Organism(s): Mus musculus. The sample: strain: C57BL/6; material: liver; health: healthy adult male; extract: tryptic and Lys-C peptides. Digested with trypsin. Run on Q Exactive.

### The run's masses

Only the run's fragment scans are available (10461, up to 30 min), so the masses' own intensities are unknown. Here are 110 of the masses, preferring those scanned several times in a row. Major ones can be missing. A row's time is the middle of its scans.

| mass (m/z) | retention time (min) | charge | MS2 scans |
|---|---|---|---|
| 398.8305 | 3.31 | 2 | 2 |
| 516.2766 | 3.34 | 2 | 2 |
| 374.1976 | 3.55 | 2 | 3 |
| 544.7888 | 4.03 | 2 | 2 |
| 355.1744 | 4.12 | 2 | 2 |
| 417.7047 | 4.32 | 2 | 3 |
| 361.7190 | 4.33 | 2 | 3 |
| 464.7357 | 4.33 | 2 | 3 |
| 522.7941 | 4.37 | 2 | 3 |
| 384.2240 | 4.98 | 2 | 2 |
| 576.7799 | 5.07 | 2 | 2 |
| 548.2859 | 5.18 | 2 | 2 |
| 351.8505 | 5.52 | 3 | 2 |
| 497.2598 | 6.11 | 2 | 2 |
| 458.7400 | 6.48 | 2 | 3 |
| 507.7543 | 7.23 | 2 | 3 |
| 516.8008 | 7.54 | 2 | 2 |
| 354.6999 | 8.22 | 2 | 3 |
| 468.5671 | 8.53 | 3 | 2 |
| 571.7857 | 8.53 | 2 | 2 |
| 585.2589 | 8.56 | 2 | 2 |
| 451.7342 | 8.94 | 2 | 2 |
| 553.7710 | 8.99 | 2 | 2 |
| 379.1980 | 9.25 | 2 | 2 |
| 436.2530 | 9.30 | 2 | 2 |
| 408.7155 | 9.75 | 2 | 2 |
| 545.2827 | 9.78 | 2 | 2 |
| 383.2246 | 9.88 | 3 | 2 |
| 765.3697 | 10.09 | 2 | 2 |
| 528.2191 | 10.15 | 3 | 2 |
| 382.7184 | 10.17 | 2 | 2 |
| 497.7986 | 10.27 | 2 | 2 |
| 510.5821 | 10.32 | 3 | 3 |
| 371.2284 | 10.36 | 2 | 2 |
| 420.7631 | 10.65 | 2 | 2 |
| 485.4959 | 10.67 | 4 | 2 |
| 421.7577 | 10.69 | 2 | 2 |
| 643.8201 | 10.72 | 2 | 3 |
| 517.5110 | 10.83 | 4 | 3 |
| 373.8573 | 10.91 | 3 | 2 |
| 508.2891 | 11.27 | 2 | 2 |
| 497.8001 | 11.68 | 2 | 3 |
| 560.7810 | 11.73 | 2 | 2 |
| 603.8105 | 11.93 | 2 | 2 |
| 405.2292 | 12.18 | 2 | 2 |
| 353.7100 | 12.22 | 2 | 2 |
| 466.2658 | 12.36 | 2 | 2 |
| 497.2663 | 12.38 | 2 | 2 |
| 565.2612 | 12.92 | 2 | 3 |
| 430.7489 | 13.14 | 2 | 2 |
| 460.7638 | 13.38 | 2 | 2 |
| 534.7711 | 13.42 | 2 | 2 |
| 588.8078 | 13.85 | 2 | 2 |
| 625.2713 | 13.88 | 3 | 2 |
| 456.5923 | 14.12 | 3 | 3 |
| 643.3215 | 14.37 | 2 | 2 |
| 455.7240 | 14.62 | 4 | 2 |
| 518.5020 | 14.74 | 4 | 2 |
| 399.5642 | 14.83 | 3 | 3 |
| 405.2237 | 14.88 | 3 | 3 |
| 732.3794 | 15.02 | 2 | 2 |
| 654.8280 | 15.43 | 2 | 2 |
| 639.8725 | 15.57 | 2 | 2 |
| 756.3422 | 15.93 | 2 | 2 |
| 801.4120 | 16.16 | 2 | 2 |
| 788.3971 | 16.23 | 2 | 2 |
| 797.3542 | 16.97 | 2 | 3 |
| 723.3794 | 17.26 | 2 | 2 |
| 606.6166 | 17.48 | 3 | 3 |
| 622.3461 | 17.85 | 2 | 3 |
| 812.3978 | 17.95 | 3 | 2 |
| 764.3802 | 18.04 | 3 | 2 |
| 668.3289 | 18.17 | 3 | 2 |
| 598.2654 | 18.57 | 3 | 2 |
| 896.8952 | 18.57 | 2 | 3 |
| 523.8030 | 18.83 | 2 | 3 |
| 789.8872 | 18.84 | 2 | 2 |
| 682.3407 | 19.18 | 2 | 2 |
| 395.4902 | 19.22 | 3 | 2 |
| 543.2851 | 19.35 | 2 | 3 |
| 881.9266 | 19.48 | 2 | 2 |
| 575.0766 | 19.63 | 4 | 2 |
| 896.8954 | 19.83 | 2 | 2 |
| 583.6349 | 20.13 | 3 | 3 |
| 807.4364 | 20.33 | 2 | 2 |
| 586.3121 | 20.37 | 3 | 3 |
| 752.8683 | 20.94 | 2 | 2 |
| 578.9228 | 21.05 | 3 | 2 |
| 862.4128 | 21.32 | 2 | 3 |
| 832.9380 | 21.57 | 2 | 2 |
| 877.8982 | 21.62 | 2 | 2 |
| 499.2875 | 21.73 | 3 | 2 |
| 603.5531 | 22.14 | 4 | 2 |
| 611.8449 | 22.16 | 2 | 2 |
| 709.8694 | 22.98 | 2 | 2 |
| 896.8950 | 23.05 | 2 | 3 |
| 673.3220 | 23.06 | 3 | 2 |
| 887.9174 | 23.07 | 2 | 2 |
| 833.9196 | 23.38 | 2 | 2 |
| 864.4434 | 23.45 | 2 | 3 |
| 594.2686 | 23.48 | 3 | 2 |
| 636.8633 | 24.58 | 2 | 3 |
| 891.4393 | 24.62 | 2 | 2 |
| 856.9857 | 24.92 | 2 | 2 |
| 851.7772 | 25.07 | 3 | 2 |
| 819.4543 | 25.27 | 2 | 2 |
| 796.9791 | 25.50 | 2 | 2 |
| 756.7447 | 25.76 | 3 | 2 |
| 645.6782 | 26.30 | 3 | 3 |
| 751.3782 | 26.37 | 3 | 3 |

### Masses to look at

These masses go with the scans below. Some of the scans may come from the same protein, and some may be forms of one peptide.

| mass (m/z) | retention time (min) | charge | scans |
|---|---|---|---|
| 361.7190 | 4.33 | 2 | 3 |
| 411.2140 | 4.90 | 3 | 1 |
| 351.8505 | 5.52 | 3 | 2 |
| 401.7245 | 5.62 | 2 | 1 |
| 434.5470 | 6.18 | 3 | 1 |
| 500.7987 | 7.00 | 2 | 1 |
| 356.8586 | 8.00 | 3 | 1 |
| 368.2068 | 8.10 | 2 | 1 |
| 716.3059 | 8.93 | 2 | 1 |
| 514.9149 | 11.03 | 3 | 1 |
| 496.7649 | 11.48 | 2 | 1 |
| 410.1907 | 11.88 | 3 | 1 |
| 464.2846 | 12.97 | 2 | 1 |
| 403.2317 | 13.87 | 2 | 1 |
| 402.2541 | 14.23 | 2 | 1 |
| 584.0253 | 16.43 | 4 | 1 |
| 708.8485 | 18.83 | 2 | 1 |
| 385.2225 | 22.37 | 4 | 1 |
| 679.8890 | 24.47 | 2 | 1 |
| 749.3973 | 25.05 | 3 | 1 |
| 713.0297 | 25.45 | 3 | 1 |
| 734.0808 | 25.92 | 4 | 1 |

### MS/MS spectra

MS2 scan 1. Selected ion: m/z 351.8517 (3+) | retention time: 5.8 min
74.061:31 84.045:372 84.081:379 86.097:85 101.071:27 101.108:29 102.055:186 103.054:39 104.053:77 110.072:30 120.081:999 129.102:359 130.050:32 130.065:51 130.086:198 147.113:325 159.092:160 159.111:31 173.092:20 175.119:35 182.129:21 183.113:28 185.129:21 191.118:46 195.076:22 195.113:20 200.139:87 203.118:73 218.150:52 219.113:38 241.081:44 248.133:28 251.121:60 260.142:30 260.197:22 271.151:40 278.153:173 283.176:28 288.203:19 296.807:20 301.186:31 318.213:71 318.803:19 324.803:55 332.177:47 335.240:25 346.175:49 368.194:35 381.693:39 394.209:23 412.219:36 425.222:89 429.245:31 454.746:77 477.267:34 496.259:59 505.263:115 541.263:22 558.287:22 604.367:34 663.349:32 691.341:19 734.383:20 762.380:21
Proposed peptide: KATQEAFMK
How sure: 99%
From: Fructose-bisphosphate aldolase B (Aldob, Q91Y97)
Matched peaks:
74.061 31 y1^2
84.045 372 imm. E-18
84.081 379 imm. K-17
86.097 85 ?
101.071 27 imm. Q
101.108 29 a1
102.055 186 imm. E
103.054 39 ?
104.053 77 imm. M
110.072 30 ?
120.081 999 imm. F
129.102 359 y1-18
130.050 32 ?
130.065 51 ?
130.086 198 y1-17
147.113 325 y1
159.092 160 ?
159.111 31 ?
173.092 20 internal AT
175.119 35 ?
182.129 21 b2-18
183.113 28 b2-17
185.129 21 ?
191.118 46 internal AF-28
195.076 22 ?
195.113 20 ?
200.139 87 b2
203.118 73 ?
218.150 52 ?
219.113 38 internal AF
241.081 44 ?
248.133 28 ?
251.121 60 ?
260.142 30 y2-18
260.197 22 ?
271.151 40 ?
278.153 173 y2
283.176 28 b3-18
288.203 19 ?
296.807 20 ?
301.186 31 b3
318.213 71 ?
318.803 19 ?
324.803 55 ?
332.177 47 ?
335.240 25 ?
346.175 49 precursor-17^3
368.194 35 ?
381.693 39 ?
394.209 23 ?
412.219 36 b4-17
425.222 89 y3
429.245 31 b4
454.746 77 ?
477.267 34 ?
496.259 59 y4
505.263 115 ?
541.263 22 b5-17
558.287 22 b5
604.367 34 ?
663.349 32 ?
691.341 19 ?
734.383 20 ?
762.380 21 ?

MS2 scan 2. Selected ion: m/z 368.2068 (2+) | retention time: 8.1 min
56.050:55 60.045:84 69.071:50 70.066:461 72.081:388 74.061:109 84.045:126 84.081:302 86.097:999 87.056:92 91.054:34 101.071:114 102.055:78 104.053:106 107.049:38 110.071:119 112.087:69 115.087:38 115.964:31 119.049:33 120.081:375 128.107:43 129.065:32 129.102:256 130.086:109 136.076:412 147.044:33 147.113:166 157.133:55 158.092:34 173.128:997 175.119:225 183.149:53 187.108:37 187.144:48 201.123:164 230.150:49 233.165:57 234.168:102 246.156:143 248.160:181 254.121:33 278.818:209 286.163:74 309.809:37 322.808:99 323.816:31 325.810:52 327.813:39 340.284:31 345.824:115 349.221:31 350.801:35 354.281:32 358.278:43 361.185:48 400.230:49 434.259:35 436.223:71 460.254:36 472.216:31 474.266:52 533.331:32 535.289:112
Proposed peptide: SIVGMTK
How sure: 90%
From: Sorting nexin-2 (Snx2, Q9CWK8)
Matched peaks:
56.050 55 ?
60.045 84 a1
69.071 50 ?
70.066 461 ?
72.081 388 imm. V
74.061 109 imm. T
84.045 126 ?
84.081 302 imm. K-17
86.097 999 imm. L/I
87.056 92 ?
91.054 34 ?
101.071 114 ?
102.055 78 ?
104.053 106 imm. M
107.049 38 ?
110.071 119 ?
112.087 69 ?
115.087 38 ?
115.964 31 ?
119.049 33 ?
120.081 375 ?
128.107 43 ?
129.065 32 ?
129.102 256 y1-18
130.086 109 y1-17
136.076 412 ?
147.044 33 ?
147.113 166 y1
157.133 55 ?
158.092 34 ?
173.128 997 a2
175.119 225 ?
183.149 53 ?
187.108 37 ?
187.144 48 ?
201.123 164 b2
230.150 49 y2-18
233.165 57 ?
234.168 102 ?
246.156 143 ?
248.160 181 y2
254.121 33 ?
278.818 209 ?
286.163 74 ?
309.809 37 ?
322.808 99 ?
323.816 31 ?
325.810 52 ?
327.813 39 ?
340.284 31 ?
345.824 115 ?
349.221 31 ?
350.801 35 ?
354.281 32 ?
358.278 43 ?
361.185 48 ?
400.230 49 ?
434.259 35 ?
436.223 71 y4
460.254 36 ?
472.216 31 ?
474.266 52 ?
533.331 32 ?
535.289 112 y5

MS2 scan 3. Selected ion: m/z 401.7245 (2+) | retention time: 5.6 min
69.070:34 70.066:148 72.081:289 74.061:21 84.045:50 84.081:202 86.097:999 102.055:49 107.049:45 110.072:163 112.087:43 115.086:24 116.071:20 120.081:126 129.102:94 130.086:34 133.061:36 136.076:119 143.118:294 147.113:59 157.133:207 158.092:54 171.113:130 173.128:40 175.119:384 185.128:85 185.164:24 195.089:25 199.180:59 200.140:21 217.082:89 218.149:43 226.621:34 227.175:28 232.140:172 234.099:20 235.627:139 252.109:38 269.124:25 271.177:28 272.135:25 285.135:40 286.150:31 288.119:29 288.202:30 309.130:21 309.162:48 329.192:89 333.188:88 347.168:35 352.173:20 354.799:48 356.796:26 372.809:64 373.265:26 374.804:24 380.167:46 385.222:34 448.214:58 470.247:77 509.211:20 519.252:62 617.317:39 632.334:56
Proposed peptide: GILAGESR
How sure: 75%
Alternative assignments: none of these [25%]
From: A-kinase anchor protein 7 isoform gamma (Akap7, Q7TN79), if the peptide is right
Matched peaks:
69.070 34 ?
70.066 148 ?
72.081 289 ?
74.061 21 ?
84.045 50 imm. E-18
84.081 202 ?
86.097 999 imm. L/I
102.055 49 imm. E
107.049 45 ?
110.072 163 ?
112.087 43 imm. R-17
115.086 24 ?
116.071 20 ?
120.081 126 ?
129.102 94 ?
130.086 34 ?
133.061 36 ?
136.076 119 ?
143.118 294 a2
147.113 59 ?
157.133 207 ?
158.092 54 y1-17
171.113 130 b2
173.128 40 ?
175.119 384 y1
185.128 85 ?
185.164 24 ?
195.089 25 ?
199.180 59 ?
200.140 21 ?
217.082 89 ?
218.149 43 ?
226.621 34 ?
227.175 28 ?
232.140 172 ?
234.099 20 ?
235.627 139 ?
252.109 38 ?
269.124 25 ?
271.177 28 ?
272.135 25 ?
285.135 40 ?
286.150 31 ?
288.119 29 ?
288.202 30 ?
309.130 21 ?
309.162 48 ?
329.192 89 ?
333.188 88 ?
347.168 35 ?
352.173 20 ?
354.799 48 ?
356.796 26 ?
372.809 64 ?
373.265 26 ?
374.804 24 ?
380.167 46 ?
385.222 34 ?
448.214 58 y4
470.247 77 ?
509.211 20 ?
519.252 62 y5
617.317 39 ?
632.334 56 y6

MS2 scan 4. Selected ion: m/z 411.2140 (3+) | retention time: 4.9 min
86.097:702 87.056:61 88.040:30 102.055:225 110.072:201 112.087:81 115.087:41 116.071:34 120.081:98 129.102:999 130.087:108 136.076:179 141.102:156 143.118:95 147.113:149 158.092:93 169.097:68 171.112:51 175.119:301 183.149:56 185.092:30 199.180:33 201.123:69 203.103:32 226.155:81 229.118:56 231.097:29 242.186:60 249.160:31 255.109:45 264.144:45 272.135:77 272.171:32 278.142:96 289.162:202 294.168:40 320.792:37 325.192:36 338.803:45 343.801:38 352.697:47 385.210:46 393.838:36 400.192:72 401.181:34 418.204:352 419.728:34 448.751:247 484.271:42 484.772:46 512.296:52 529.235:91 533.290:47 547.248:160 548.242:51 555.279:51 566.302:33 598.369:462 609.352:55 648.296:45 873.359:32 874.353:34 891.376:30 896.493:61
Proposed peptide: IKVENTEENR
How sure: 99%
From: Fructose-bisphosphate aldolase B (Aldob, Q91Y97)
Matched peaks:
86.097 702 imm. L/I
87.056 61 imm. N
88.040 30 ?
102.055 225 imm. E
110.072 201 ?
112.087 81 imm. R-17
115.087 41 ?
116.071 34 ?
120.081 98 ?
129.102 999 ?
130.087 108 ?
136.076 179 ?
141.102 156 ?
143.118 95 ?
147.113 149 ?
158.092 93 y1-17
169.097 68 ?
171.112 51 ?
175.119 301 y1
183.149 56 ?
185.092 30 ?
199.180 33 ?
201.123 69 ?
203.103 32 ?
226.155 81 ?
229.118 56 ?
231.097 29 ?
242.186 60 b2
249.160 31 ?
255.109 45 ?
264.144 45 ?
272.135 77 y2-17
272.171 32 ?
278.142 96 ?
289.162 202 y2
294.168 40 ?
320.792 37 ?
325.192 36 ?
338.803 45 ?
343.801 38 ?
352.697 47 ?
385.210 46 ?
393.838 36 ?
400.192 72 y3-18
401.181 34 y3-17
418.204 352 y3
419.728 34 ?
448.751 247 ?
484.271 42 ?
484.772 46 ?
512.296 52 ?
529.235 91 y4-18
533.290 47 ?
547.248 160 y4
548.242 51 ?
555.279 51 ?
566.302 33 ?
598.369 462 ?
609.352 55 ?
648.296 45 y5
873.359 32 ?
874.353 34 y7-17
891.376 30 y7
896.493 61 ?

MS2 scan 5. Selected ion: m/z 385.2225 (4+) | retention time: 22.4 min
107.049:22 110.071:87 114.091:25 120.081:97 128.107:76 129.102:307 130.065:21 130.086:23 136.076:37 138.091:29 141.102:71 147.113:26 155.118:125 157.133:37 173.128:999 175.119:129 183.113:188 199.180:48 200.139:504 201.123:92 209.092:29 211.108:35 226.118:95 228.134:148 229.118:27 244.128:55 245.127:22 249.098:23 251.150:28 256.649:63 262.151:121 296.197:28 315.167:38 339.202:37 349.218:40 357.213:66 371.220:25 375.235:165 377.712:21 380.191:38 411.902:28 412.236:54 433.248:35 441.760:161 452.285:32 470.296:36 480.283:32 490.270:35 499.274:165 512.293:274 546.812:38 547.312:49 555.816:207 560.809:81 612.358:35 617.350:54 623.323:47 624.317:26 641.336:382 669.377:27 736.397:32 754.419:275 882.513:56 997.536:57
Proposed peptide: SLNILDKLEHLSR
How sure: 99%
From: Carboxylesterase 3B (Ces3b, Q8VCU1)
Matched peaks:
107.049 22 ?
110.071 87 imm. H
114.091 25 ?
120.081 97 ?
128.107 76 ?
129.102 307 ?
130.065 21 ?
130.086 23 ?
136.076 37 ?
138.091 29 ?
141.102 71 ?
147.113 26 ?
155.118 125 ?
157.133 37 ?
173.128 999 a2
175.119 129 y1
183.113 188 b2-18
199.180 48 ?
200.139 504 internal LN-28
201.123 92 b2
209.092 29 ?
211.108 35 ?
226.118 95 ?
228.134 148 internal LN
229.118 27 internal LD
244.128 55 internal DK
245.127 22 y2-17
249.098 23 ?
251.150 28 internal HL
256.649 63 y4^2
262.151 121 y2
296.197 28 ?
315.167 38 b3
339.202 37 ?
349.218 40 ?
357.213 66 internal LDK
371.220 25 ?
375.235 165 y3
377.712 21 y6^2
380.191 38 internal LEH
411.902 28 ?
412.236 54 ?
433.248 35 y7-17^2
441.760 161 y7^2
452.285 32 ?
470.296 36 internal ILDK
480.283 32 ?
490.270 35 y8-18^2
499.274 165 y8^2
512.293 274 y4
546.812 38 y9-18^2
547.312 49 y9-18^2 13C
555.816 207 y9^2
560.809 81 ?
612.358 35 y10^2
617.350 54 ?
623.323 47 y5-18
624.317 26 ?
641.336 382 y5
669.377 27 y11^2
736.397 32 ?
754.419 275 y6
882.513 56 y7
997.536 57 y8

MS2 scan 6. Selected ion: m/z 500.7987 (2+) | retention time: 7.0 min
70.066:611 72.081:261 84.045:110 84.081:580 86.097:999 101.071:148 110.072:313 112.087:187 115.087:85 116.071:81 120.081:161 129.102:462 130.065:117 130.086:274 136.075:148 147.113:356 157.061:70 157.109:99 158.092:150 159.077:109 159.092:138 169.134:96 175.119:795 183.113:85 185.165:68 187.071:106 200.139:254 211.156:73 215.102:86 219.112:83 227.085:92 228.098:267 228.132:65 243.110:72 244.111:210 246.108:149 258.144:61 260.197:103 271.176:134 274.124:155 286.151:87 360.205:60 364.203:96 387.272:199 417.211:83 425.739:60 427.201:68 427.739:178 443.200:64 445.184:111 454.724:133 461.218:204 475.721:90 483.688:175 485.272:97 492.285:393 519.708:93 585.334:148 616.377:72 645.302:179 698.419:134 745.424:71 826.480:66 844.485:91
Proposed peptide: RVESLIQR
How sure: 99%
From: Peroxisomal acyl-coenzyme A oxidase 2 (Acox2, Q9QXD1)
Matched peaks:
70.066 611 ?
72.081 261 imm. V
84.045 110 imm. E-18
84.081 580 ?
86.097 999 imm. L/I
101.071 148 imm. Q
110.072 313 ?
112.087 187 imm. R-17
115.087 85 ?
116.071 81 ?
120.081 161 ?
129.102 462 ?
130.065 117 ?
130.086 274 ?
136.075 148 ?
147.113 356 ?
157.061 70 ?
157.109 99 y1-18
158.092 150 y1-17
159.077 109 ?
159.092 138 ?
169.134 96 ?
175.119 795 y1
183.113 85 ?
185.165 68 ?
187.071 106 ?
200.139 254 ?
211.156 73 ?
215.102 86 ?
219.112 83 ?
227.085 92 ?
228.098 267 ?
228.132 65 ?
243.110 72 ?
244.111 210 ?
246.108 149 ?
258.144 61 ?
260.197 103 ?
271.176 134 ?
274.124 155 ?
286.151 87 y2-17
360.205 60 ?
364.203 96 y6-18^2
387.272 199 ?
417.211 83 ?
425.739 60 ?
427.201 68 ?
427.739 178 ?
443.200 64 ?
445.184 111 ?
454.724 133 ?
461.218 204 ?
475.721 90 ?
483.688 175 ?
485.272 97 ?
492.285 393 precursor-17^2
519.708 93 ?
585.334 148 b5
616.377 72 y5
645.302 179 ?
698.419 134 b6
745.424 71 y6
826.480 66 b7
844.485 91 y7

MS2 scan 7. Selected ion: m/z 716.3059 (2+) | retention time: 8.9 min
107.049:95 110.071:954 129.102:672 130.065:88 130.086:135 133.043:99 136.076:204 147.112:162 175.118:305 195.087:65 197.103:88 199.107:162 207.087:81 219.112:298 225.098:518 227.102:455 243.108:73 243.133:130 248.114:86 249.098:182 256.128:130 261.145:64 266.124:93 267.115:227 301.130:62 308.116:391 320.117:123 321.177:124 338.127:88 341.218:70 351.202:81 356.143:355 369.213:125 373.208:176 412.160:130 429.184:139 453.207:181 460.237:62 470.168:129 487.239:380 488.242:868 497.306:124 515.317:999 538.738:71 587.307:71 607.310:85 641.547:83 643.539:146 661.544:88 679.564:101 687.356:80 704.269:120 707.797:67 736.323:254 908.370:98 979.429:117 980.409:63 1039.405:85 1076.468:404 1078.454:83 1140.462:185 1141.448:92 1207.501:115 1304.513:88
Proposed peptide: HSMPPC(cam)DFSPEK
How sure: 99%
From: Alanine--glyoxylate aminotransferase 2, mitochondrial (Agxt2, Q3UEG6)
Matched peaks:
107.049 95 ?
110.071 954 imm. H
129.102 672 y1-18
130.065 88 ?
130.086 135 y1-17
133.043 99 imm. C(cam)
136.076 204 ?
147.112 162 y1
175.118 305 ?
195.087 65 ?
197.103 88 a2
199.107 162 ?
207.087 81 b2-18
219.112 298 ?
225.098 518 b2
227.102 455 ?
243.108 73 ?
243.133 130 ?
248.114 86 ?
249.098 182 ?
256.128 130 ?
261.145 64 ?
266.124 93 ?
267.115 227 ?
301.130 62 ?
308.116 391 ?
320.117 123 ?
321.177 124 ?
338.127 88 b3-18
341.218 70 ?
351.202 81 ?
356.143 355 b3
369.213 125 ?
373.208 176 y3
412.160 130 ?
429.184 139 ?
453.207 181 ?
460.237 62 y4
470.168 129 internal PPC(cam)D
487.239 380 ?
488.242 868 ?
497.306 124 ?
515.317 999 ?
538.738 71 y9^2
587.307 71 ?
607.310 85 y5
641.547 83 ?
643.539 146 ?
661.544 88 ?
679.564 101 ?
687.356 80 ?
704.269 120 internal PPC(cam)DFS
707.797 67 precursor-17^2
736.323 254 ?
908.370 98 ?
979.429 117 y8
980.409 63 ?
1039.405 85 ?
1076.468 404 y9
1078.454 83 ?
1140.462 185 ?
1141.448 92 ?
1207.501 115 y10
1304.513 88 ?

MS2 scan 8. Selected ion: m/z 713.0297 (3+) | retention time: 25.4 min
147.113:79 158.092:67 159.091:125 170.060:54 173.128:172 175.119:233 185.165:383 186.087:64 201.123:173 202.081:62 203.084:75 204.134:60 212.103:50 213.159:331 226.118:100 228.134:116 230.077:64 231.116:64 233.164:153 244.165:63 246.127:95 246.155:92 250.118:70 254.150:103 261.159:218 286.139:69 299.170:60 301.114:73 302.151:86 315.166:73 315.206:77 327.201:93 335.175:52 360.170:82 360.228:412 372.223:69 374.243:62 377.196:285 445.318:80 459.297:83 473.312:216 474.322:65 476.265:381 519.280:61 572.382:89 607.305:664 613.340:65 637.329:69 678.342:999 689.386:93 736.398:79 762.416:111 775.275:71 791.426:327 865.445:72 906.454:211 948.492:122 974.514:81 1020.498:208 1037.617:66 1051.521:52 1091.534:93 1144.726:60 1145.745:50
Proposed peptide: VIFLVNSGSEANDLAMVMAR
How sure: 99%
From: Alanine--glyoxylate aminotransferase 2, mitochondrial (Agxt2, Q3UEG6)
Matched peaks:
147.113 79 ?
158.092 67 y1-17
159.091 125 ?
170.060 54 ?
173.128 172 ?
175.119 233 y1
185.165 383 a2
186.087 64 internal AN
201.123 173 ?
202.081 62 internal NS
203.084 75 internal AM
204.134 60 ?
212.103 50 ?
213.159 331 b2
226.118 100 ?
228.134 116 ?
230.077 64 internal ND
231.116 64 internal MV
233.164 153 internal IF-28
244.165 63 ?
246.127 95 ?
246.155 92 y2
250.118 70 ?
254.150 103 ?
261.159 218 internal IF
286.139 69 ?
299.170 60 ?
301.114 73 internal AND
302.151 86 internal AMV
315.166 73 ?
315.206 77 ?
327.201 93 internal LVN
335.175 52 ?
360.170 82 y3-17
360.228 412 b3
372.223 69 ?
374.243 62 internal IFL
377.196 285 y3
445.318 80 a4
459.297 83 ?
473.312 216 b4
474.322 65 ?
476.265 381 y4
519.280 61 ?
572.382 89 b5
607.305 664 y5
613.340 65 ?
637.329 69 ?
678.342 999 y6
689.386 93 ?
736.398 79 ?
762.416 111 ?
775.275 71 ?
791.426 327 y7
865.445 72 ?
906.454 211 y8
948.492 122 ?
974.514 81 ?
1020.498 208 y9
1037.617 66 ?
1051.521 52 ?
1091.534 93 y10
1144.726 60 ?
1145.745 50 ?

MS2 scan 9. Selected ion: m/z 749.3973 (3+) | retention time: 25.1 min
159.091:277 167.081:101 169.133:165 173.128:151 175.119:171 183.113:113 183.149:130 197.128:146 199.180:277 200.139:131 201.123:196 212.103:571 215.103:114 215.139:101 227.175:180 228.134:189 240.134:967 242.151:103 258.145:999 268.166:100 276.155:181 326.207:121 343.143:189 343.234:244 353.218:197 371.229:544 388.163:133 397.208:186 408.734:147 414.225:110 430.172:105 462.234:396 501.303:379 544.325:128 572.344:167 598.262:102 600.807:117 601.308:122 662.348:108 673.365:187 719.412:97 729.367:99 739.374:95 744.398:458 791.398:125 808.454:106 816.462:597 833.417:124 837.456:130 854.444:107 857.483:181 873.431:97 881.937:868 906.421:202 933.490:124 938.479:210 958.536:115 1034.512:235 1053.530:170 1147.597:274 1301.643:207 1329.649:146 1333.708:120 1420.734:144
Proposed peptide: GSILIPNMSSVLKDETVWEK
How sure: 99%
From: Cytochrome P450 2D10 (Cyp2d10, P24456)
Matched peaks:
159.091 277 imm. W
167.081 101 ?
169.133 165 ?
173.128 151 internal SI-28
175.119 171 ?
183.113 113 internal SI-18
183.149 130 ?
197.128 146 ?
199.180 277 internal IL-28
200.139 131 ?
201.123 196 internal SI
212.103 571 internal PN
215.103 114 ?
215.139 101 ?
227.175 180 internal IL
228.134 189 ?
240.134 967 b3-18
242.151 103 ?
258.145 999 b3
268.166 100 ?
276.155 181 y2
326.207 121 ?
343.143 189 internal PNM
343.234 244 a4
353.218 197 b4-18
371.229 544 b4
388.163 133 ?
397.208 186 ?
408.734 147 ?
414.225 110 ?
430.172 105 internal PNMS
462.234 396 y3
501.303 379 ?
544.325 128 ?
572.344 167 ?
598.262 102 ?
600.807 117 ?
601.308 122 ?
662.348 108 y5
673.365 187 ?
719.412 97 ?
729.367 99 ?
739.374 95 ?
744.398 458 ?
791.398 125 y6
808.454 106 ?
816.462 597 ?
833.417 124 y14^2
837.456 130 ?
854.444 107 ?
857.483 181 ?
873.431 97 y15-17^2
881.937 868 y15^2
906.421 202 y7
933.490 124 ?
938.479 210 y16^2
958.536 115 ?
1034.512 235 y8
1053.530 170 ?
1147.597 274 y9
1301.643 207 ?
1329.649 146 ?
1333.708 120 y11
1420.734 144 y12

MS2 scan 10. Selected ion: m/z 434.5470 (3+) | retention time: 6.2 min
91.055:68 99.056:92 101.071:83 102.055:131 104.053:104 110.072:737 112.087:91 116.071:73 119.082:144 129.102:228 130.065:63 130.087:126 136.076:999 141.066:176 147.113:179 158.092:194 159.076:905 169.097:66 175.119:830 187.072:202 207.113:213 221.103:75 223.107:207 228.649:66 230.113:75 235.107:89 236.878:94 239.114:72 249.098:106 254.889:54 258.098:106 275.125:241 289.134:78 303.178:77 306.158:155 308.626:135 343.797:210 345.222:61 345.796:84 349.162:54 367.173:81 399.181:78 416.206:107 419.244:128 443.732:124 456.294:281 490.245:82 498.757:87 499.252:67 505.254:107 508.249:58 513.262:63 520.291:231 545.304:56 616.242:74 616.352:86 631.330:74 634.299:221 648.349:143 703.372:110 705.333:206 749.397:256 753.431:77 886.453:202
Proposed peptide: DATQHTQTLMR
How sure: 99%
From: Peroxisomal acyl-coenzyme A oxidase 2 (Acox2, Q9QXD1)
Matched peaks:
91.055 68 ?
99.056 92 ?
101.071 83 imm. Q
102.055 131 ?
104.053 104 imm. M
110.072 737 imm. H
112.087 91 imm. R-17
116.071 73 ?
119.082 144 ?
129.102 228 ?
130.065 63 ?
130.087 126 ?
136.076 999 ?
141.066 176 ?
147.113 179 ?
158.092 194 y1-17
159.076 905 a2
169.097 66 ?
175.119 830 y1
187.072 202 b2
207.113 213 ?
221.103 75 internal HT-18
223.107 207 ?
228.649 66 ?
230.113 75 internal TQ
235.107 89 ?
236.878 94 ?
239.114 72 internal HT
249.098 106 ?
254.889 54 ?
258.098 106 ?
275.125 241 ?
289.134 78 y2-17
303.178 77 ?
306.158 155 y2
308.626 135 ?
343.797 210 ?
345.222 61 ?
345.796 84 ?
349.162 54 internal TQH-18
367.173 81 internal TQH
399.181 78 ?
416.206 107 ?
419.244 128 y3
443.732 124 y7^2
456.294 281 ?
490.245 82 ?
498.757 87 y8-18^2
499.252 67 y8-17^2
505.254 107 ?
508.249 58 ?
513.262 63 ?
520.291 231 y4
545.304 56 ?
616.242 74 ?
616.352 86 ?
631.330 74 ?
634.299 221 ?
648.349 143 y5
703.372 110 ?
705.333 206 ?
749.397 256 y6
753.431 77 ?
886.453 202 y7

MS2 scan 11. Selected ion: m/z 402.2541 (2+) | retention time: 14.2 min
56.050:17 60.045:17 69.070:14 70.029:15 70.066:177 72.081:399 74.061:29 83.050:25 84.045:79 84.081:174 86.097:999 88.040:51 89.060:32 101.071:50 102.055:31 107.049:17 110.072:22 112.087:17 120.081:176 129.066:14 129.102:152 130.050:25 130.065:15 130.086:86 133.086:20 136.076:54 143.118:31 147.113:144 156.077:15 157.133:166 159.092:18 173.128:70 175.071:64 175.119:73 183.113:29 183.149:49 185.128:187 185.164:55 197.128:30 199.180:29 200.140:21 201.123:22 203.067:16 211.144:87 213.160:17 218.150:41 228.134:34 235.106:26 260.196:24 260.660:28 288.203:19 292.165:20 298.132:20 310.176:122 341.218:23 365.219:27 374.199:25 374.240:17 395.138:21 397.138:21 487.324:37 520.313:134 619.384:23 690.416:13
Proposed peptide: LVPLAYK
How sure: 20%
Alternative assignments: LPGILYK [20%]; LPGLLYK [20%]; none of these [40%]
Matched peaks (top candidate):
56.050 17 ?
60.045 17 ?
69.070 14 ?
70.029 15 ?
70.066 177 imm. P
72.081 399 imm. V
74.061 29 ?
83.050 25 ?
84.045 79 ?
84.081 174 imm. K-17
86.097 999 imm. L/I
88.040 51 ?
89.060 32 ?
101.071 50 ?
102.055 31 ?
107.049 17 ?
110.072 22 ?
112.087 17 ?
120.081 176 ?
129.066 14 ?
129.102 152 y1-18
130.050 25 ?
130.065 15 ?
130.086 86 y1-17
133.086 20 ?
136.076 54 imm. Y
143.118 31 ?
147.113 144 y1
156.077 15 ?
157.133 166 internal LA-28
159.092 18 ?
173.128 70 ?
175.071 64 ?
175.119 73 ?
183.113 29 ?
183.149 49 internal PL-28
185.128 187 internal LA
185.164 55 a2
197.128 30 internal VP
199.180 29 ?
200.140 21 ?
201.123 22 ?
203.067 16 ?
211.144 87 internal PL
213.160 17 b2
218.150 41 ?
228.134 34 ?
235.106 26 internal AY
260.196 24 ?
260.660 28 ?
288.203 19 ?
292.165 20 y2-18
298.132 20 ?
310.176 122 y2
341.218 23 ?
365.219 27 ?
374.199 25 ?
374.240 17 ?
395.138 21 ?
397.138 21 ?
487.324 37 ?
520.313 134 ?
619.384 23 ?
690.416 13 y6

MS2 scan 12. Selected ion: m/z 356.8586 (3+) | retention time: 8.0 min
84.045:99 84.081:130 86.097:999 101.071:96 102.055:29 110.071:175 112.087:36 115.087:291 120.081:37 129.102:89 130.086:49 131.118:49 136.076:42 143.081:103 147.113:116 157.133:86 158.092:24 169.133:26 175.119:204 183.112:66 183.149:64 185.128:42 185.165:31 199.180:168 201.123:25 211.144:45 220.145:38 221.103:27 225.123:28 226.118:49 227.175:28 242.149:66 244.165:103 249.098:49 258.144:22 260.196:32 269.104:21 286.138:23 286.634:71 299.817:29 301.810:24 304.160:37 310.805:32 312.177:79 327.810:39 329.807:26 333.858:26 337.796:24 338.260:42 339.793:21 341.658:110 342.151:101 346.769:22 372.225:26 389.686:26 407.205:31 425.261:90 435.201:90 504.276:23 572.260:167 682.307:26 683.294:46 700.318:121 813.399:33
Proposed peptide: AALIQHMER
How sure: 99%
From: Alanine--glyoxylate aminotransferase 2, mitochondrial (Agxt2, Q3UEG6)
Matched peaks:
84.045 99 imm. E-18
84.081 130 ?
86.097 999 imm. L/I
101.071 96 imm. Q
102.055 29 imm. E
110.071 175 imm. H
112.087 36 imm. R-17
115.087 291 a2
120.081 37 ?
129.102 89 ?
130.086 49 ?
131.118 49 ?
136.076 42 ?
143.081 103 b2
147.113 116 ?
157.133 86 internal AL-28
158.092 24 y1-17
169.133 26 ?
175.119 204 y1
183.112 66 ?
183.149 64 ?
185.128 42 internal AL
185.165 31 ?
199.180 168 internal LI-28
201.123 25 ?
211.144 45 ?
220.145 38 ?
221.103 27 ?
225.123 28 ?
226.118 49 ?
227.175 28 internal LI
242.149 66 internal IQ
244.165 103 ?
249.098 49 ?
258.144 22 ?
260.196 32 ?
269.104 21 internal HM
286.138 23 ?
286.634 71 y4^2
299.817 29 ?
301.810 24 ?
304.160 37 y2
310.805 32 ?
312.177 79 ?
327.810 39 ?
329.807 26 ?
333.858 26 ?
337.796 24 ?
338.260 42 ?
339.793 21 ?
341.658 110 y5-18^2
342.151 101 y5-17^2
346.769 22 ?
372.225 26 ?
389.686 26 ?
407.205 31 y6^2
425.261 90 ?
435.201 90 y3
504.276 23 ?
572.260 167 y4
682.307 26 y5-18
683.294 46 y5-17
700.318 121 y5
813.399 33 y6

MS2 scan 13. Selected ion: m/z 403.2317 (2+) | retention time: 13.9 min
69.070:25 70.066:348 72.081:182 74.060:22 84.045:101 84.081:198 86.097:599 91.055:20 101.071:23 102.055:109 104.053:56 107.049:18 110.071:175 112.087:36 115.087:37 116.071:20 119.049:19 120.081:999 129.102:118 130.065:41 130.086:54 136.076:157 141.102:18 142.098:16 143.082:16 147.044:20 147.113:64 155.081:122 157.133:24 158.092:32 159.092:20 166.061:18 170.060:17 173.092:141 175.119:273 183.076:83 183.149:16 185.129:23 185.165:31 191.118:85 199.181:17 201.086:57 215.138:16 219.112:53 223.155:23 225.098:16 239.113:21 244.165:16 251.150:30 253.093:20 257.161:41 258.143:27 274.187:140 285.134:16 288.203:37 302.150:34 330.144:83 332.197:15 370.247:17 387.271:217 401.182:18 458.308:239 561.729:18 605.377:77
Proposed peptide: EAFALVR
How sure: 99%
From: Alanine--glyoxylate aminotransferase 2, mitochondrial (Agxt2, Q3UEG6)
Matched peaks:
69.070 25 ?
70.066 348 ?
72.081 182 imm. V
74.060 22 ?
84.045 101 imm. E-18
84.081 198 ?
86.097 599 imm. L/I
91.055 20 ?
101.071 23 ?
102.055 109 a1
104.053 56 ?
107.049 18 ?
110.071 175 ?
112.087 36 imm. R-17
115.087 37 ?
116.071 20 ?
119.049 19 ?
120.081 999 imm. F
129.102 118 ?
130.065 41 ?
130.086 54 ?
136.076 157 ?
141.102 18 ?
142.098 16 ?
143.082 16 ?
147.044 20 ?
147.113 64 ?
155.081 122 ?
157.133 24 internal AL-28
158.092 32 y1-17
159.092 20 ?
166.061 18 ?
170.060 17 ?
173.092 141 a2
175.119 273 y1
183.076 83 b2-18
183.149 16 ?
185.129 23 internal AL
185.165 31 ?
191.118 85 internal AF-28
199.181 17 ?
201.086 57 b2
215.138 16 ?
219.112 53 internal AF
223.155 23 ?
225.098 16 ?
239.113 21 ?
244.165 16 ?
251.150 30 ?
253.093 20 ?
257.161 41 y2-17
258.143 27 ?
274.187 140 y2
285.134 16 ?
288.203 37 ?
302.150 34 ?
330.144 83 b3-18
332.197 15 internal FAL
370.247 17 y3-17
387.271 217 y3
401.182 18 b4-18
458.308 239 y4
561.729 18 ?
605.377 77 y5

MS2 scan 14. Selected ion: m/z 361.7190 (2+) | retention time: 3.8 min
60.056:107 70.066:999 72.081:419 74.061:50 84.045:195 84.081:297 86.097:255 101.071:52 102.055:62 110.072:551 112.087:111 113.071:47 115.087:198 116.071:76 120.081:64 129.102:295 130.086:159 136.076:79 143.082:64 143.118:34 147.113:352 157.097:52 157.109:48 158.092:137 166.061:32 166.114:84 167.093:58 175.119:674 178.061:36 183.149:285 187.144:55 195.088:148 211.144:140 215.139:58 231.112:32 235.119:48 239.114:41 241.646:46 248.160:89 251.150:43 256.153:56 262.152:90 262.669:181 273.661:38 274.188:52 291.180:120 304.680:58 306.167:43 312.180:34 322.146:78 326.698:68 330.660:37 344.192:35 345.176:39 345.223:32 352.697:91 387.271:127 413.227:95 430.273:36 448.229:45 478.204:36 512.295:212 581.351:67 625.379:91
Proposed peptide: KGVHPGK
How sure: 55%
Alternative assignments: none of these [45%]
From: Uveal autoantigen with coiled-coil domains and ankyrin repeats (Uaca, Q8CGB3), if the peptide is right
Matched peaks:
60.056 107 ?
70.066 999 imm. P
72.081 419 imm. V
74.061 50 ?
84.045 195 ?
84.081 297 imm. K-17
86.097 255 ?
101.071 52 ?
102.055 62 ?
110.072 551 imm. H
112.087 111 ?
113.071 47 ?
115.087 198 ?
116.071 76 ?
120.081 64 ?
129.102 295 y1-18
130.086 159 y1-17
136.076 79 ?
143.082 64 ?
143.118 34 ?
147.113 352 y1
157.097 52 ?
157.109 48 ?
158.092 137 ?
166.061 32 ?
166.114 84 ?
167.093 58 ?
175.119 674 ?
178.061 36 ?
183.149 285 ?
187.144 55 ?
195.088 148 ?
211.144 140 ?
215.139 58 ?
231.112 32 ?
235.119 48 ?
239.114 41 ?
241.646 46 ?
248.160 89 ?
251.150 43 b5-18^2
256.153 56 ?
262.152 90 ?
262.669 181 ?
273.661 38 ?
274.188 52 ?
291.180 120 ?
304.680 58 ?
306.167 43 ?
312.180 34 ?
322.146 78 ?
326.698 68 ?
330.660 37 ?
344.192 35 ?
345.176 39 ?
345.223 32 ?
352.697 91 ?
387.271 127 ?
413.227 95 ?
430.273 36 ?
448.229 45 ?
478.204 36 ?
512.295 212 ?
581.351 67 ?
625.379 91 ?

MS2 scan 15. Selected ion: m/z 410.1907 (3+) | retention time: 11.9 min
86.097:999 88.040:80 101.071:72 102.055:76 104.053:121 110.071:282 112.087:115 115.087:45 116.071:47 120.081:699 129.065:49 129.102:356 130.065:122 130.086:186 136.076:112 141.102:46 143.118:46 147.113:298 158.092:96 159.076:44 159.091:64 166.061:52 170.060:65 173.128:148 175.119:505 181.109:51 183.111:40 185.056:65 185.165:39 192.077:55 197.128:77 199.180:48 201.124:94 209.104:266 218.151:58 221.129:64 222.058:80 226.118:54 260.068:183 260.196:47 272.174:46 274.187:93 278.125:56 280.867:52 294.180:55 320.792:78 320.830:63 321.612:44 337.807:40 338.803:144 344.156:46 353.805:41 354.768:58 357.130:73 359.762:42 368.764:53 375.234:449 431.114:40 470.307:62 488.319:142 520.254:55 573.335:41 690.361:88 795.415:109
Proposed peptide: AHC(cys)YFLTVR
How sure: 90%
From: Peroxisomal acyl-coenzyme A oxidase 2 (Acox2, Q9QXD1)
Matched peaks:
86.097 999 imm. L/I
88.040 80 ?
101.071 72 ?
102.055 76 ?
104.053 121 ?
110.071 282 imm. H
112.087 115 imm. R-17
115.087 45 ?
116.071 47 ?
120.081 699 imm. F
129.065 49 ?
129.102 356 ?
130.065 122 ?
130.086 186 ?
136.076 112 imm. Y
141.102 46 ?
143.118 46 ?
147.113 298 ?
158.092 96 y1-17
159.076 44 ?
159.091 64 ?
166.061 52 ?
170.060 65 ?
173.128 148 internal TV-28
175.119 505 y1
181.109 51 a2
183.111 40 internal TV-18
185.056 65 ?
185.165 39 ?
192.077 55 ?
197.128 77 ?
199.180 48 ?
201.124 94 internal TV
209.104 266 b2
218.151 58 ?
221.129 64 ?
222.058 80 ?
226.118 54 ?
260.068 183 ?
260.196 47 ?
272.174 46 ?
274.187 93 y2
278.125 56 ?
280.867 52 ?
294.180 55 ?
320.792 78 ?
320.830 63 ?
321.612 44 ?
337.807 40 ?
338.803 144 ?
344.156 46 ?
353.805 41 ?
354.768 58 ?
357.130 73 ?
359.762 42 ?
368.764 53 ?
375.234 449 y3
431.114 40 b3
470.307 62 y4-18
488.319 142 y4
520.254 55 ?
573.335 41 ?
690.361 88 ?
795.415 109 ?

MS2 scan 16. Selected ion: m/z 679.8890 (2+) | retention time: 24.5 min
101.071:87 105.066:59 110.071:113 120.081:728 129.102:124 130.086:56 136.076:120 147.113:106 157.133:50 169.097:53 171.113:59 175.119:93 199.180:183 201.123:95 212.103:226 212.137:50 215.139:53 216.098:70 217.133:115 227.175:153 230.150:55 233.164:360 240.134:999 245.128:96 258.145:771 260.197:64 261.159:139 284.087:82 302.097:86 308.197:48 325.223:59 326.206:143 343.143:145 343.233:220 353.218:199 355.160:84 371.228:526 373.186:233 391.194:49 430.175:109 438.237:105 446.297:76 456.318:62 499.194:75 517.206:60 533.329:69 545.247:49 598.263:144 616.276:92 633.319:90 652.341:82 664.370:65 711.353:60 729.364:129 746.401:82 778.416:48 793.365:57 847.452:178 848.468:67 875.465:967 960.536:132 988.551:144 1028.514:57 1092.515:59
Compared with scan 9, the neutral mass is about 887.41 Da lighter. The peaks in common include that scan's b3 and b4. Shifted by that mass, divided by the ion's charge: scan 9's y9 to 260.197 (y2 here), y11 to 446.297 (y4 here), y12 to 533.329 (y5 here), y15^2 to 438.237 (y8^2 here).
Proposed peptide: GSILIPNMSSVLK
How sure: 99%
From: Cytochrome P450 2D10 (Cyp2d10, P24456)
Matched peaks:
101.071 87 ?
105.066 59 ?
110.071 113 ?
120.081 728 ?
129.102 124 y1-18
130.086 56 y1-17
136.076 120 ?
147.113 106 y1
157.133 50 ?
169.097 53 ?
171.113 59 ?
175.119 93 ?
199.180 183 internal IL-28
201.123 95 internal SI
212.103 226 internal PN
212.137 50 ?
215.139 53 ?
216.098 70 ?
217.133 115 ?
227.175 153 internal IL
230.150 55 a3
233.164 360 ?
240.134 999 b3-18
245.128 96 ?
258.145 771 b3
260.197 64 y2
261.159 139 ?
284.087 82 ?
302.097 86 ?
308.197 48 ?
325.223 59 ?
326.206 143 ?
343.143 145 internal PNM
343.233 220 a4
353.218 199 b4-18
355.160 84 ?
371.228 526 b4
373.186 233 ?
391.194 49 ?
430.175 109 internal PNMS
438.237 105 y8^2
446.297 76 y4
456.318 62 ?
499.194 75 ?
517.206 60 internal PNMSS
533.329 69 y5
545.247 49 ?
598.263 144 ?
616.276 92 internal PNMSSV
633.319 90 ?
652.341 82 ?
664.370 65 y6
711.353 60 ?
729.364 129 ?
746.401 82 ?
778.416 48 y7
793.365 57 ?
847.452 178 ?
848.468 67 ?
875.465 967 y8
960.536 132 ?
988.551 144 y9
1028.514 57 ?
1092.515 59 ?
Likely co-fragmented peptide: EGDVLTLLESER (2+), giving y1 175.119, b3 302.097, y3 391.194, y5 633.319, y6 746.401, y7 847.452, y8 960.536

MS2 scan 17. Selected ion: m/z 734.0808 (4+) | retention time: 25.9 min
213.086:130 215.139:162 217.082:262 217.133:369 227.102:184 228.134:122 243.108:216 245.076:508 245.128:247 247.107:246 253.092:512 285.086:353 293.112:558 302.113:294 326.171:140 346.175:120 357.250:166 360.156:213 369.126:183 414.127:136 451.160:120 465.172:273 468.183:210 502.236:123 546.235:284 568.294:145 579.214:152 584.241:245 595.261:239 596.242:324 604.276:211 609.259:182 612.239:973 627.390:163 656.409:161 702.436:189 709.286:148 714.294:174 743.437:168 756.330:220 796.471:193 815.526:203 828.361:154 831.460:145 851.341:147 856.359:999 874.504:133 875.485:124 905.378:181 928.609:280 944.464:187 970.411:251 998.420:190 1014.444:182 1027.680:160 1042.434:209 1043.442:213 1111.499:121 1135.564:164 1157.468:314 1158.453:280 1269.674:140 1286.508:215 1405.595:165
Proposed peptide: QAGNNQPFTLDDVQYMIFHTPFC(cys)K
How sure: 30%
Alternative assignments: none of these [70%]
From: Hydroxymethylglutaryl-CoA synthase, mitochondrial (Hmgcs2, P54869), if the peptide is right
Matched peaks:
213.086 130 ?
215.139 162 ?
217.082 262 ?
217.133 369 ?
227.102 184 ?
228.134 122 ?
243.108 216 ?
245.076 508 ?
245.128 247 ?
247.107 246 ?
253.092 512 ?
285.086 353 ?
293.112 558 ?
302.113 294 ?
326.171 140 ?
346.175 120 ?
357.250 166 ?
360.156 213 ?
369.126 183 y2
414.127 136 ?
451.160 120 ?
465.172 273 ?
468.183 210 b5-17
502.236 123 ?
546.235 284 ?
568.294 145 ?
579.214 152 ?
584.241 245 ?
595.261 239 b6-18
596.242 324 b6-17
604.276 211 ?
609.259 182 ?
612.239 973 ?
627.390 163 ?
656.409 161 ?
702.436 189 ?
709.286 148 ?
714.294 174 y5
743.437 168 ?
756.330 220 ?
796.471 193 ?
815.526 203 ?
828.361 154 ?
831.460 145 ?
851.341 147 y6
856.359 999 ?
874.504 133 ?
875.485 124 ?
905.378 181 ?
928.609 280 ?
944.464 187 ?
970.411 251 ?
998.420 190 y7
1014.444 182 ?
1027.680 160 ?
1042.434 209 ?
1043.442 213 ?
1111.499 121 y8
1135.564 164 ?
1157.468 314 ?
1158.453 280 ?
1269.674 140 ?
1286.508 215 ?
1405.595 165 y10

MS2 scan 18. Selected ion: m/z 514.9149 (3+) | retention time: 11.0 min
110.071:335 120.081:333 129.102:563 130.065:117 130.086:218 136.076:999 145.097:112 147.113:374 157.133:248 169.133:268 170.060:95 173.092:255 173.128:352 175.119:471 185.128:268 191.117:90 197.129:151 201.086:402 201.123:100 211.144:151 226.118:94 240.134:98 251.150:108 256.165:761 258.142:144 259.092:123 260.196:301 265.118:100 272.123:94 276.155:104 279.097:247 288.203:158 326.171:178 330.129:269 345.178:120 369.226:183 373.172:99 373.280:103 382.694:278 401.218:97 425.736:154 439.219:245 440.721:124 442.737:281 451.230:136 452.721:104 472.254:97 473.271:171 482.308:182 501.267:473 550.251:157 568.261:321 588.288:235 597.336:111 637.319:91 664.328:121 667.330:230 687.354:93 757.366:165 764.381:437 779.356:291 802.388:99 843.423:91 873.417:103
Proposed peptide: KTDGVYDPVEYEK
How sure: 99%
From: Alpha-aminoadipic semialdehyde synthase, mitochondrial (Aass, Q99K67)
Matched peaks:
110.071 335 ?
120.081 333 ?
129.102 563 y1-18
130.065 117 ?
130.086 218 y1-17
136.076 999 imm. Y
145.097 112 ?
147.113 374 y1
157.133 248 ?
169.133 268 ?
170.060 95 ?
173.092 255 b3^2
173.128 352 ?
175.119 471 ?
185.128 268 ?
191.117 90 ?
197.129 151 ?
201.086 402 ?
201.123 100 ?
211.144 151 ?
226.118 94 ?
240.134 98 ?
251.150 108 ?
256.165 761 ?
258.142 144 y2-18
259.092 123 ?
260.196 301 ?
265.118 100 ?
272.123 94 internal DGV
276.155 104 y2
279.097 247 ?
288.203 158 ?
326.171 178 internal PVE
330.129 269 ?
345.178 120 b3
369.226 183 ?
373.172 99 internal TDGV
373.280 103 ?
382.694 278 y6^2
401.218 97 ?
425.736 154 ?
439.219 245 y3
440.721 124 ?
442.737 281 ?
451.230 136 ?
452.721 104 ?
472.254 97 ?
473.271 171 a5
482.308 182 ?
501.267 473 b5
550.251 157 y4-18
568.261 321 y4
588.288 235 ?
597.336 111 ?
637.319 91 ?
664.328 121 b6
667.330 230 y5
687.354 93 ?
757.366 165 ?
764.381 437 y6
779.356 291 b7
802.388 99 ?
843.423 91 ?
873.417 103 ?

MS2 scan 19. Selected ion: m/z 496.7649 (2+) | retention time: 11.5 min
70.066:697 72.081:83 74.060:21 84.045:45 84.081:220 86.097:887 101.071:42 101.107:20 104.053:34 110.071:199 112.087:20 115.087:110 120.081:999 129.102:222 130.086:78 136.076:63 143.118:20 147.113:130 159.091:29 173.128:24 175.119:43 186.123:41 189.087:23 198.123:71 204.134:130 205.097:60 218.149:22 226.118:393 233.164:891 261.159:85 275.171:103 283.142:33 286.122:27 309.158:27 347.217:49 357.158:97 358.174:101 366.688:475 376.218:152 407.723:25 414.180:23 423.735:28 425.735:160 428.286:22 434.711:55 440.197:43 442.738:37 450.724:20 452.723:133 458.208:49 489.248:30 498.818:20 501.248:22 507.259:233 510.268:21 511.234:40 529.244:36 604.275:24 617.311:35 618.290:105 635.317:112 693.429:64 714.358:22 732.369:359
Proposed peptide: FIPQMTAGK
How sure: 99%
From: Long-chain specific acyl-CoA dehydrogenase, mitochondrial (Acadl, P51174)
Matched peaks:
70.066 697 imm. P
72.081 83 ?
74.060 21 imm. T
84.045 45 imm. Q-17
84.081 220 imm. K-17
86.097 887 imm. L/I
101.071 42 imm. Q
101.107 20 imm. K
104.053 34 imm. M
110.071 199 ?
112.087 20 ?
115.087 110 ?
120.081 999 imm. F
129.102 222 y1-18
130.086 78 y1-17
136.076 63 ?
143.118 20 ?
147.113 130 y1
159.091 29 ?
173.128 24 ?
175.119 43 ?
186.123 41 y2-18
189.087 23 ?
198.123 71 internal PQ-28
204.134 130 y2
205.097 60 ?
218.149 22 ?
226.118 393 internal PQ
233.164 891 a2
261.159 85 b2
275.171 103 y3
283.142 33 ?
286.122 27 ?
309.158 27 y6-18^2
347.217 49 ?
357.158 97 internal PQM
358.174 101 y7-17^2
366.688 475 y7^2
376.218 152 y4
407.723 25 ?
414.180 23 ?
423.735 28 ?
425.735 160 ?
428.286 22 ?
434.711 55 ?
440.197 43 ?
442.738 37 ?
450.724 20 ?
452.723 133 ?
458.208 49 internal PQMT
489.248 30 y5-18
498.818 20 ?
501.248 22 ?
507.259 233 y5
510.268 21 ?
511.234 40 ?
529.244 36 internal PQMTA
604.275 24 ?
617.311 35 b5
618.290 105 y6-17
635.317 112 y6
693.429 64 ?
714.358 22 y7-18
732.369 359 y7

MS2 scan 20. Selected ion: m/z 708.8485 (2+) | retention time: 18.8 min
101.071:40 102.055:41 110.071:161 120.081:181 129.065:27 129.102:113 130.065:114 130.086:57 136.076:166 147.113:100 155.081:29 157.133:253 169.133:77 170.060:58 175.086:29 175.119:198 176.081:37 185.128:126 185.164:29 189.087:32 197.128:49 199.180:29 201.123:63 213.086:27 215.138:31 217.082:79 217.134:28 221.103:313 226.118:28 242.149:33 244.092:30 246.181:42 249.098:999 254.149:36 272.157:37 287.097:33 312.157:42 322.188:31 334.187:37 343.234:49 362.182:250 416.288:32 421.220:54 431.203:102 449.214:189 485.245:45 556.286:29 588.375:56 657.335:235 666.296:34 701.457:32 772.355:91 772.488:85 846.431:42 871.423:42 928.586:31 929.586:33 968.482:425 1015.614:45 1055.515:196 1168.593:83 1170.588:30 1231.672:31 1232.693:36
Proposed peptide: (pyro)-QHLSPVDTAYFR
How sure: 99%
From: Alanine--glyoxylate aminotransferase 2, mitochondrial (Agxt2, Q3UEG6)
Matched peaks:
101.071 40 imm. Q
102.055 41 ?
110.071 161 imm. H
120.081 181 imm. F
129.065 27 ?
129.102 113 ?
130.065 114 ?
130.086 57 ?
136.076 166 imm. Y
147.113 100 ?
155.081 29 ?
157.133 253 ?
169.133 77 internal PV-28
170.060 58 ?
175.086 29 ?
175.119 198 y1
176.081 37 ?
185.128 126 ?
185.164 29 ?
189.087 32 internal DT-28
197.128 49 internal PV
199.180 29 ?
201.123 63 internal LS
213.086 27 ?
215.138 31 ?
217.082 79 internal DT
217.134 28 ?
221.103 313 a2
226.118 28 ?
242.149 33 ?
244.092 30 ?
246.181 42 ?
249.098 999 b2
254.149 36 ?
272.157 37 ?
287.097 33 ?
312.157 42 internal PVD
322.188 31 y2
334.187 37 a3
343.234 49 ?
362.182 250 b3
416.288 32 ?
421.220 54 a4
431.203 102 b8^2
449.214 189 b4
485.245 45 y3
556.286 29 y4
588.375 56 ?
657.335 235 y5
666.296 34 ?
701.457 32 ?
772.355 91 y6
772.488 85 ?
846.431 42 ?
871.423 42 y7
928.586 31 ?
929.586 33 ?
968.482 425 y8
1015.614 45 ?
1055.515 196 y9
1168.593 83 y10
1170.588 30 ?
1231.672 31 ?
1232.693 36 ?

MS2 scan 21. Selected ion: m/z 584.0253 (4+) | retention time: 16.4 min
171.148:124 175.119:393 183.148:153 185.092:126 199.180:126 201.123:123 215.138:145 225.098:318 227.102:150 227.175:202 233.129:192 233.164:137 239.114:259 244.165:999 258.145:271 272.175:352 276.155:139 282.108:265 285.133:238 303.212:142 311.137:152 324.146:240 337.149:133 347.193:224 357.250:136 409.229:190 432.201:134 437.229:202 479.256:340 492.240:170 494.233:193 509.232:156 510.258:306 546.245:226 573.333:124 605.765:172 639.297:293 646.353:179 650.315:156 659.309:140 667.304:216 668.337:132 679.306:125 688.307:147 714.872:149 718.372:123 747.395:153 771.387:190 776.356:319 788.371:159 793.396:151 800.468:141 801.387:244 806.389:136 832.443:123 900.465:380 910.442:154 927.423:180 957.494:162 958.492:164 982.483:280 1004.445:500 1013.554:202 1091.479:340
Proposed peptide: LWHTSSVFFHSPMHEYAEK
How sure: 99%
From: Alanine--glyoxylate aminotransferase 2, mitochondrial (Agxt2, Q3UEG6)
Matched peaks:
171.148 124 ?
175.119 393 ?
183.148 153 ?
185.092 126 ?
199.180 126 ?
201.123 123 ?
215.138 145 ?
225.098 318 ?
227.102 150 ?
227.175 202 ?
233.129 192 ?
233.164 137 ?
239.114 259 ?
244.165 999 ?
258.145 271 y2-18
272.175 352 a2
276.155 139 y2
282.108 265 ?
285.133 238 ?
303.212 142 ?
311.137 152 ?
324.146 240 ?
337.149 133 ?
347.193 224 y3
357.250 136 ?
409.229 190 a3
432.201 134 internal FFH
437.229 202 b3
479.256 340 ?
492.240 170 y4-18
494.233 193 ?
509.232 156 y17^4
510.258 306 y4
546.245 226 y9^2
573.333 124 ?
605.765 172 y10-18^2
639.297 293 y5
646.353 179 ?
650.315 156 ?
659.309 140 ?
667.304 216 ?
668.337 132 ?
679.306 125 y11-18^2
688.307 147 y11^2
714.872 149 ?
718.372 123 ?
747.395 153 ?
771.387 190 ?
776.356 319 y6
788.371 159 ?
793.396 151 b7-18
800.468 141 ?
801.387 244 ?
806.389 136 ?
832.443 123 ?
900.465 380 ?
910.442 154 ?
927.423 180 ?
957.494 162 ?
958.492 164 ?
982.483 280 ?
1004.445 500 y8
1013.554 202 ?
1091.479 340 y9

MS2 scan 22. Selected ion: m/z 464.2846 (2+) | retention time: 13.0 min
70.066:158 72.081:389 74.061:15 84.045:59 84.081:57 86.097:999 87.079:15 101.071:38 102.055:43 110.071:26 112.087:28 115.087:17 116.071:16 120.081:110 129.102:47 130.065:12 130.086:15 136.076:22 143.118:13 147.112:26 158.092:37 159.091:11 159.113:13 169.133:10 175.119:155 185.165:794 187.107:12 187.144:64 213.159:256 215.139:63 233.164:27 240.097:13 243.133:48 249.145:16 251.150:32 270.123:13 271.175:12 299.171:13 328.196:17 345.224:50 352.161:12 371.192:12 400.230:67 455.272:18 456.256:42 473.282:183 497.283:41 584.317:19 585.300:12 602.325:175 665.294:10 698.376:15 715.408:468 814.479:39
Proposed peptide: LVLEQGLR
How sure: 99%
From: Hydroxymethylglutaryl-CoA synthase, mitochondrial (Hmgcs2, P54869)
Matched peaks:
70.066 158 ?
72.081 389 imm. V
74.061 15 ?
84.045 59 imm. E-18
84.081 57 ?
86.097 999 imm. L/I
87.079 15 ?
101.071 38 imm. Q
102.055 43 imm. E
110.071 26 ?
112.087 28 imm. R-17
115.087 17 ?
116.071 16 ?
120.081 110 ?
129.102 47 ?
130.065 12 ?
130.086 15 ?
136.076 22 ?
143.118 13 ?
147.112 26 ?
158.092 37 y1-17
159.091 11 ?
159.113 13 ?
169.133 10 ?
175.119 155 y1
185.165 794 a2
187.107 12 ?
187.144 64 ?
213.159 256 b2
215.139 63 internal LE-28
233.164 27 ?
240.097 13 ?
243.133 48 internal LE
249.145 16 ?
251.150 32 ?
270.123 13 ?
271.175 12 y2-17
299.171 13 internal QGL
328.196 17 y3-17
345.224 50 y3
352.161 12 ?
371.192 12 internal LEQ
400.230 67 ?
455.272 18 y4-18
456.256 42 y4-17
473.282 183 y4
497.283 41 ?
584.317 19 y5-18
585.300 12 y5-17
602.325 175 y5
665.294 10 ?
698.376 15 y6-17
715.408 468 y6
814.479 39 y7

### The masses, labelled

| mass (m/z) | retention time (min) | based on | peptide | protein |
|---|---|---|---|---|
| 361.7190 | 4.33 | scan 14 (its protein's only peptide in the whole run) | KGVHPGK (uncertain) | Uaca, if the peptide is right (rests on one peptide) |
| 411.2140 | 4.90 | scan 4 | IKVENTEENR | Aldob |
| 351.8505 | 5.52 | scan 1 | KATQEAFMK | Aldob |
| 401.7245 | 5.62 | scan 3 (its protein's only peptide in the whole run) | GILAGESR (uncertain) | Akap7, if the peptide is right (rests on one peptide) |
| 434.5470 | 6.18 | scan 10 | DATQHTQTLMR | Acox2 |
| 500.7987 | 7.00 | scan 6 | RVESLIQR | Acox2 |
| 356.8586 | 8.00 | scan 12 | AALIQHMER | Agxt2 |
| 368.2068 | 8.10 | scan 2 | SIVGMTK | Snx2 |
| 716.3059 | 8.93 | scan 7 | HSMPPC(cam)DFSPEK | Agxt2 |
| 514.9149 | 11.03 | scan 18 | KTDGVYDPVEYEK | Aass |
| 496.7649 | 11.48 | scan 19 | FIPQMTAGK | Acadl |
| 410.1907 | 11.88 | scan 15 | AHC(cys)YFLTVR | Acox2 |
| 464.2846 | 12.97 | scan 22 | LVLEQGLR | Hmgcs2 |
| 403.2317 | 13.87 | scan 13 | EAFALVR | Agxt2 |
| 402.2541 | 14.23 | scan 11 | LVPLAYK (only a guess) | - |
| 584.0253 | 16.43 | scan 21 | LWHTSSVFFHSPMHEYAEK | Agxt2 |
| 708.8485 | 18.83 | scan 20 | (pyro)-QHLSPVDTAYFR | Agxt2 |
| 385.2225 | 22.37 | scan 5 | SLNILDKLEHLSR | Ces3b |
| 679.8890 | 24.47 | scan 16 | GSILIPNMSSVLK | Cyp2d10 |
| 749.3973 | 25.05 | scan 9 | GSILIPNMSSVLKDETVWEK | Cyp2d10 |
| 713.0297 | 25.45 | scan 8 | VIFLVNSGSEANDLAMVMAR | Agxt2 |
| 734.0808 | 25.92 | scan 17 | QAGNNQPFTLDDVQYMIFHTPFC(cys)K (only a guess) | Hmgcs2, if the peptide is right |

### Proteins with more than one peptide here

- Scans 1 and 4: 2 peptides of Fructose-bisphosphate aldolase B (Aldob, Q91Y97). These scans cover residues 47-56 and 322-330 of its 364 residues.
- Scans 6, 10 and 15: 3 peptides of Peroxisomal acyl-coenzyme A oxidase 2 (Acox2, Q9QXD1). These scans cover residues 52-59, 513-523 and 545-553 of its 681 residues.
- Scans 7, 8, 12, 13, 20 and 21: 6 peptides of Alanine--glyoxylate aminotransferase 2, mitochondrial (Agxt2, Q3UEG6). These scans cover residues 45-56, 71-82, 133-151, 162-181, 304-310 and 502-510 of its 513 residues.
- Scans 9 and 16: 2 peptides of Cytochrome P450 2D10 (Cyp2d10, P24456). These scans cover residues 395-414 of its 504 residues.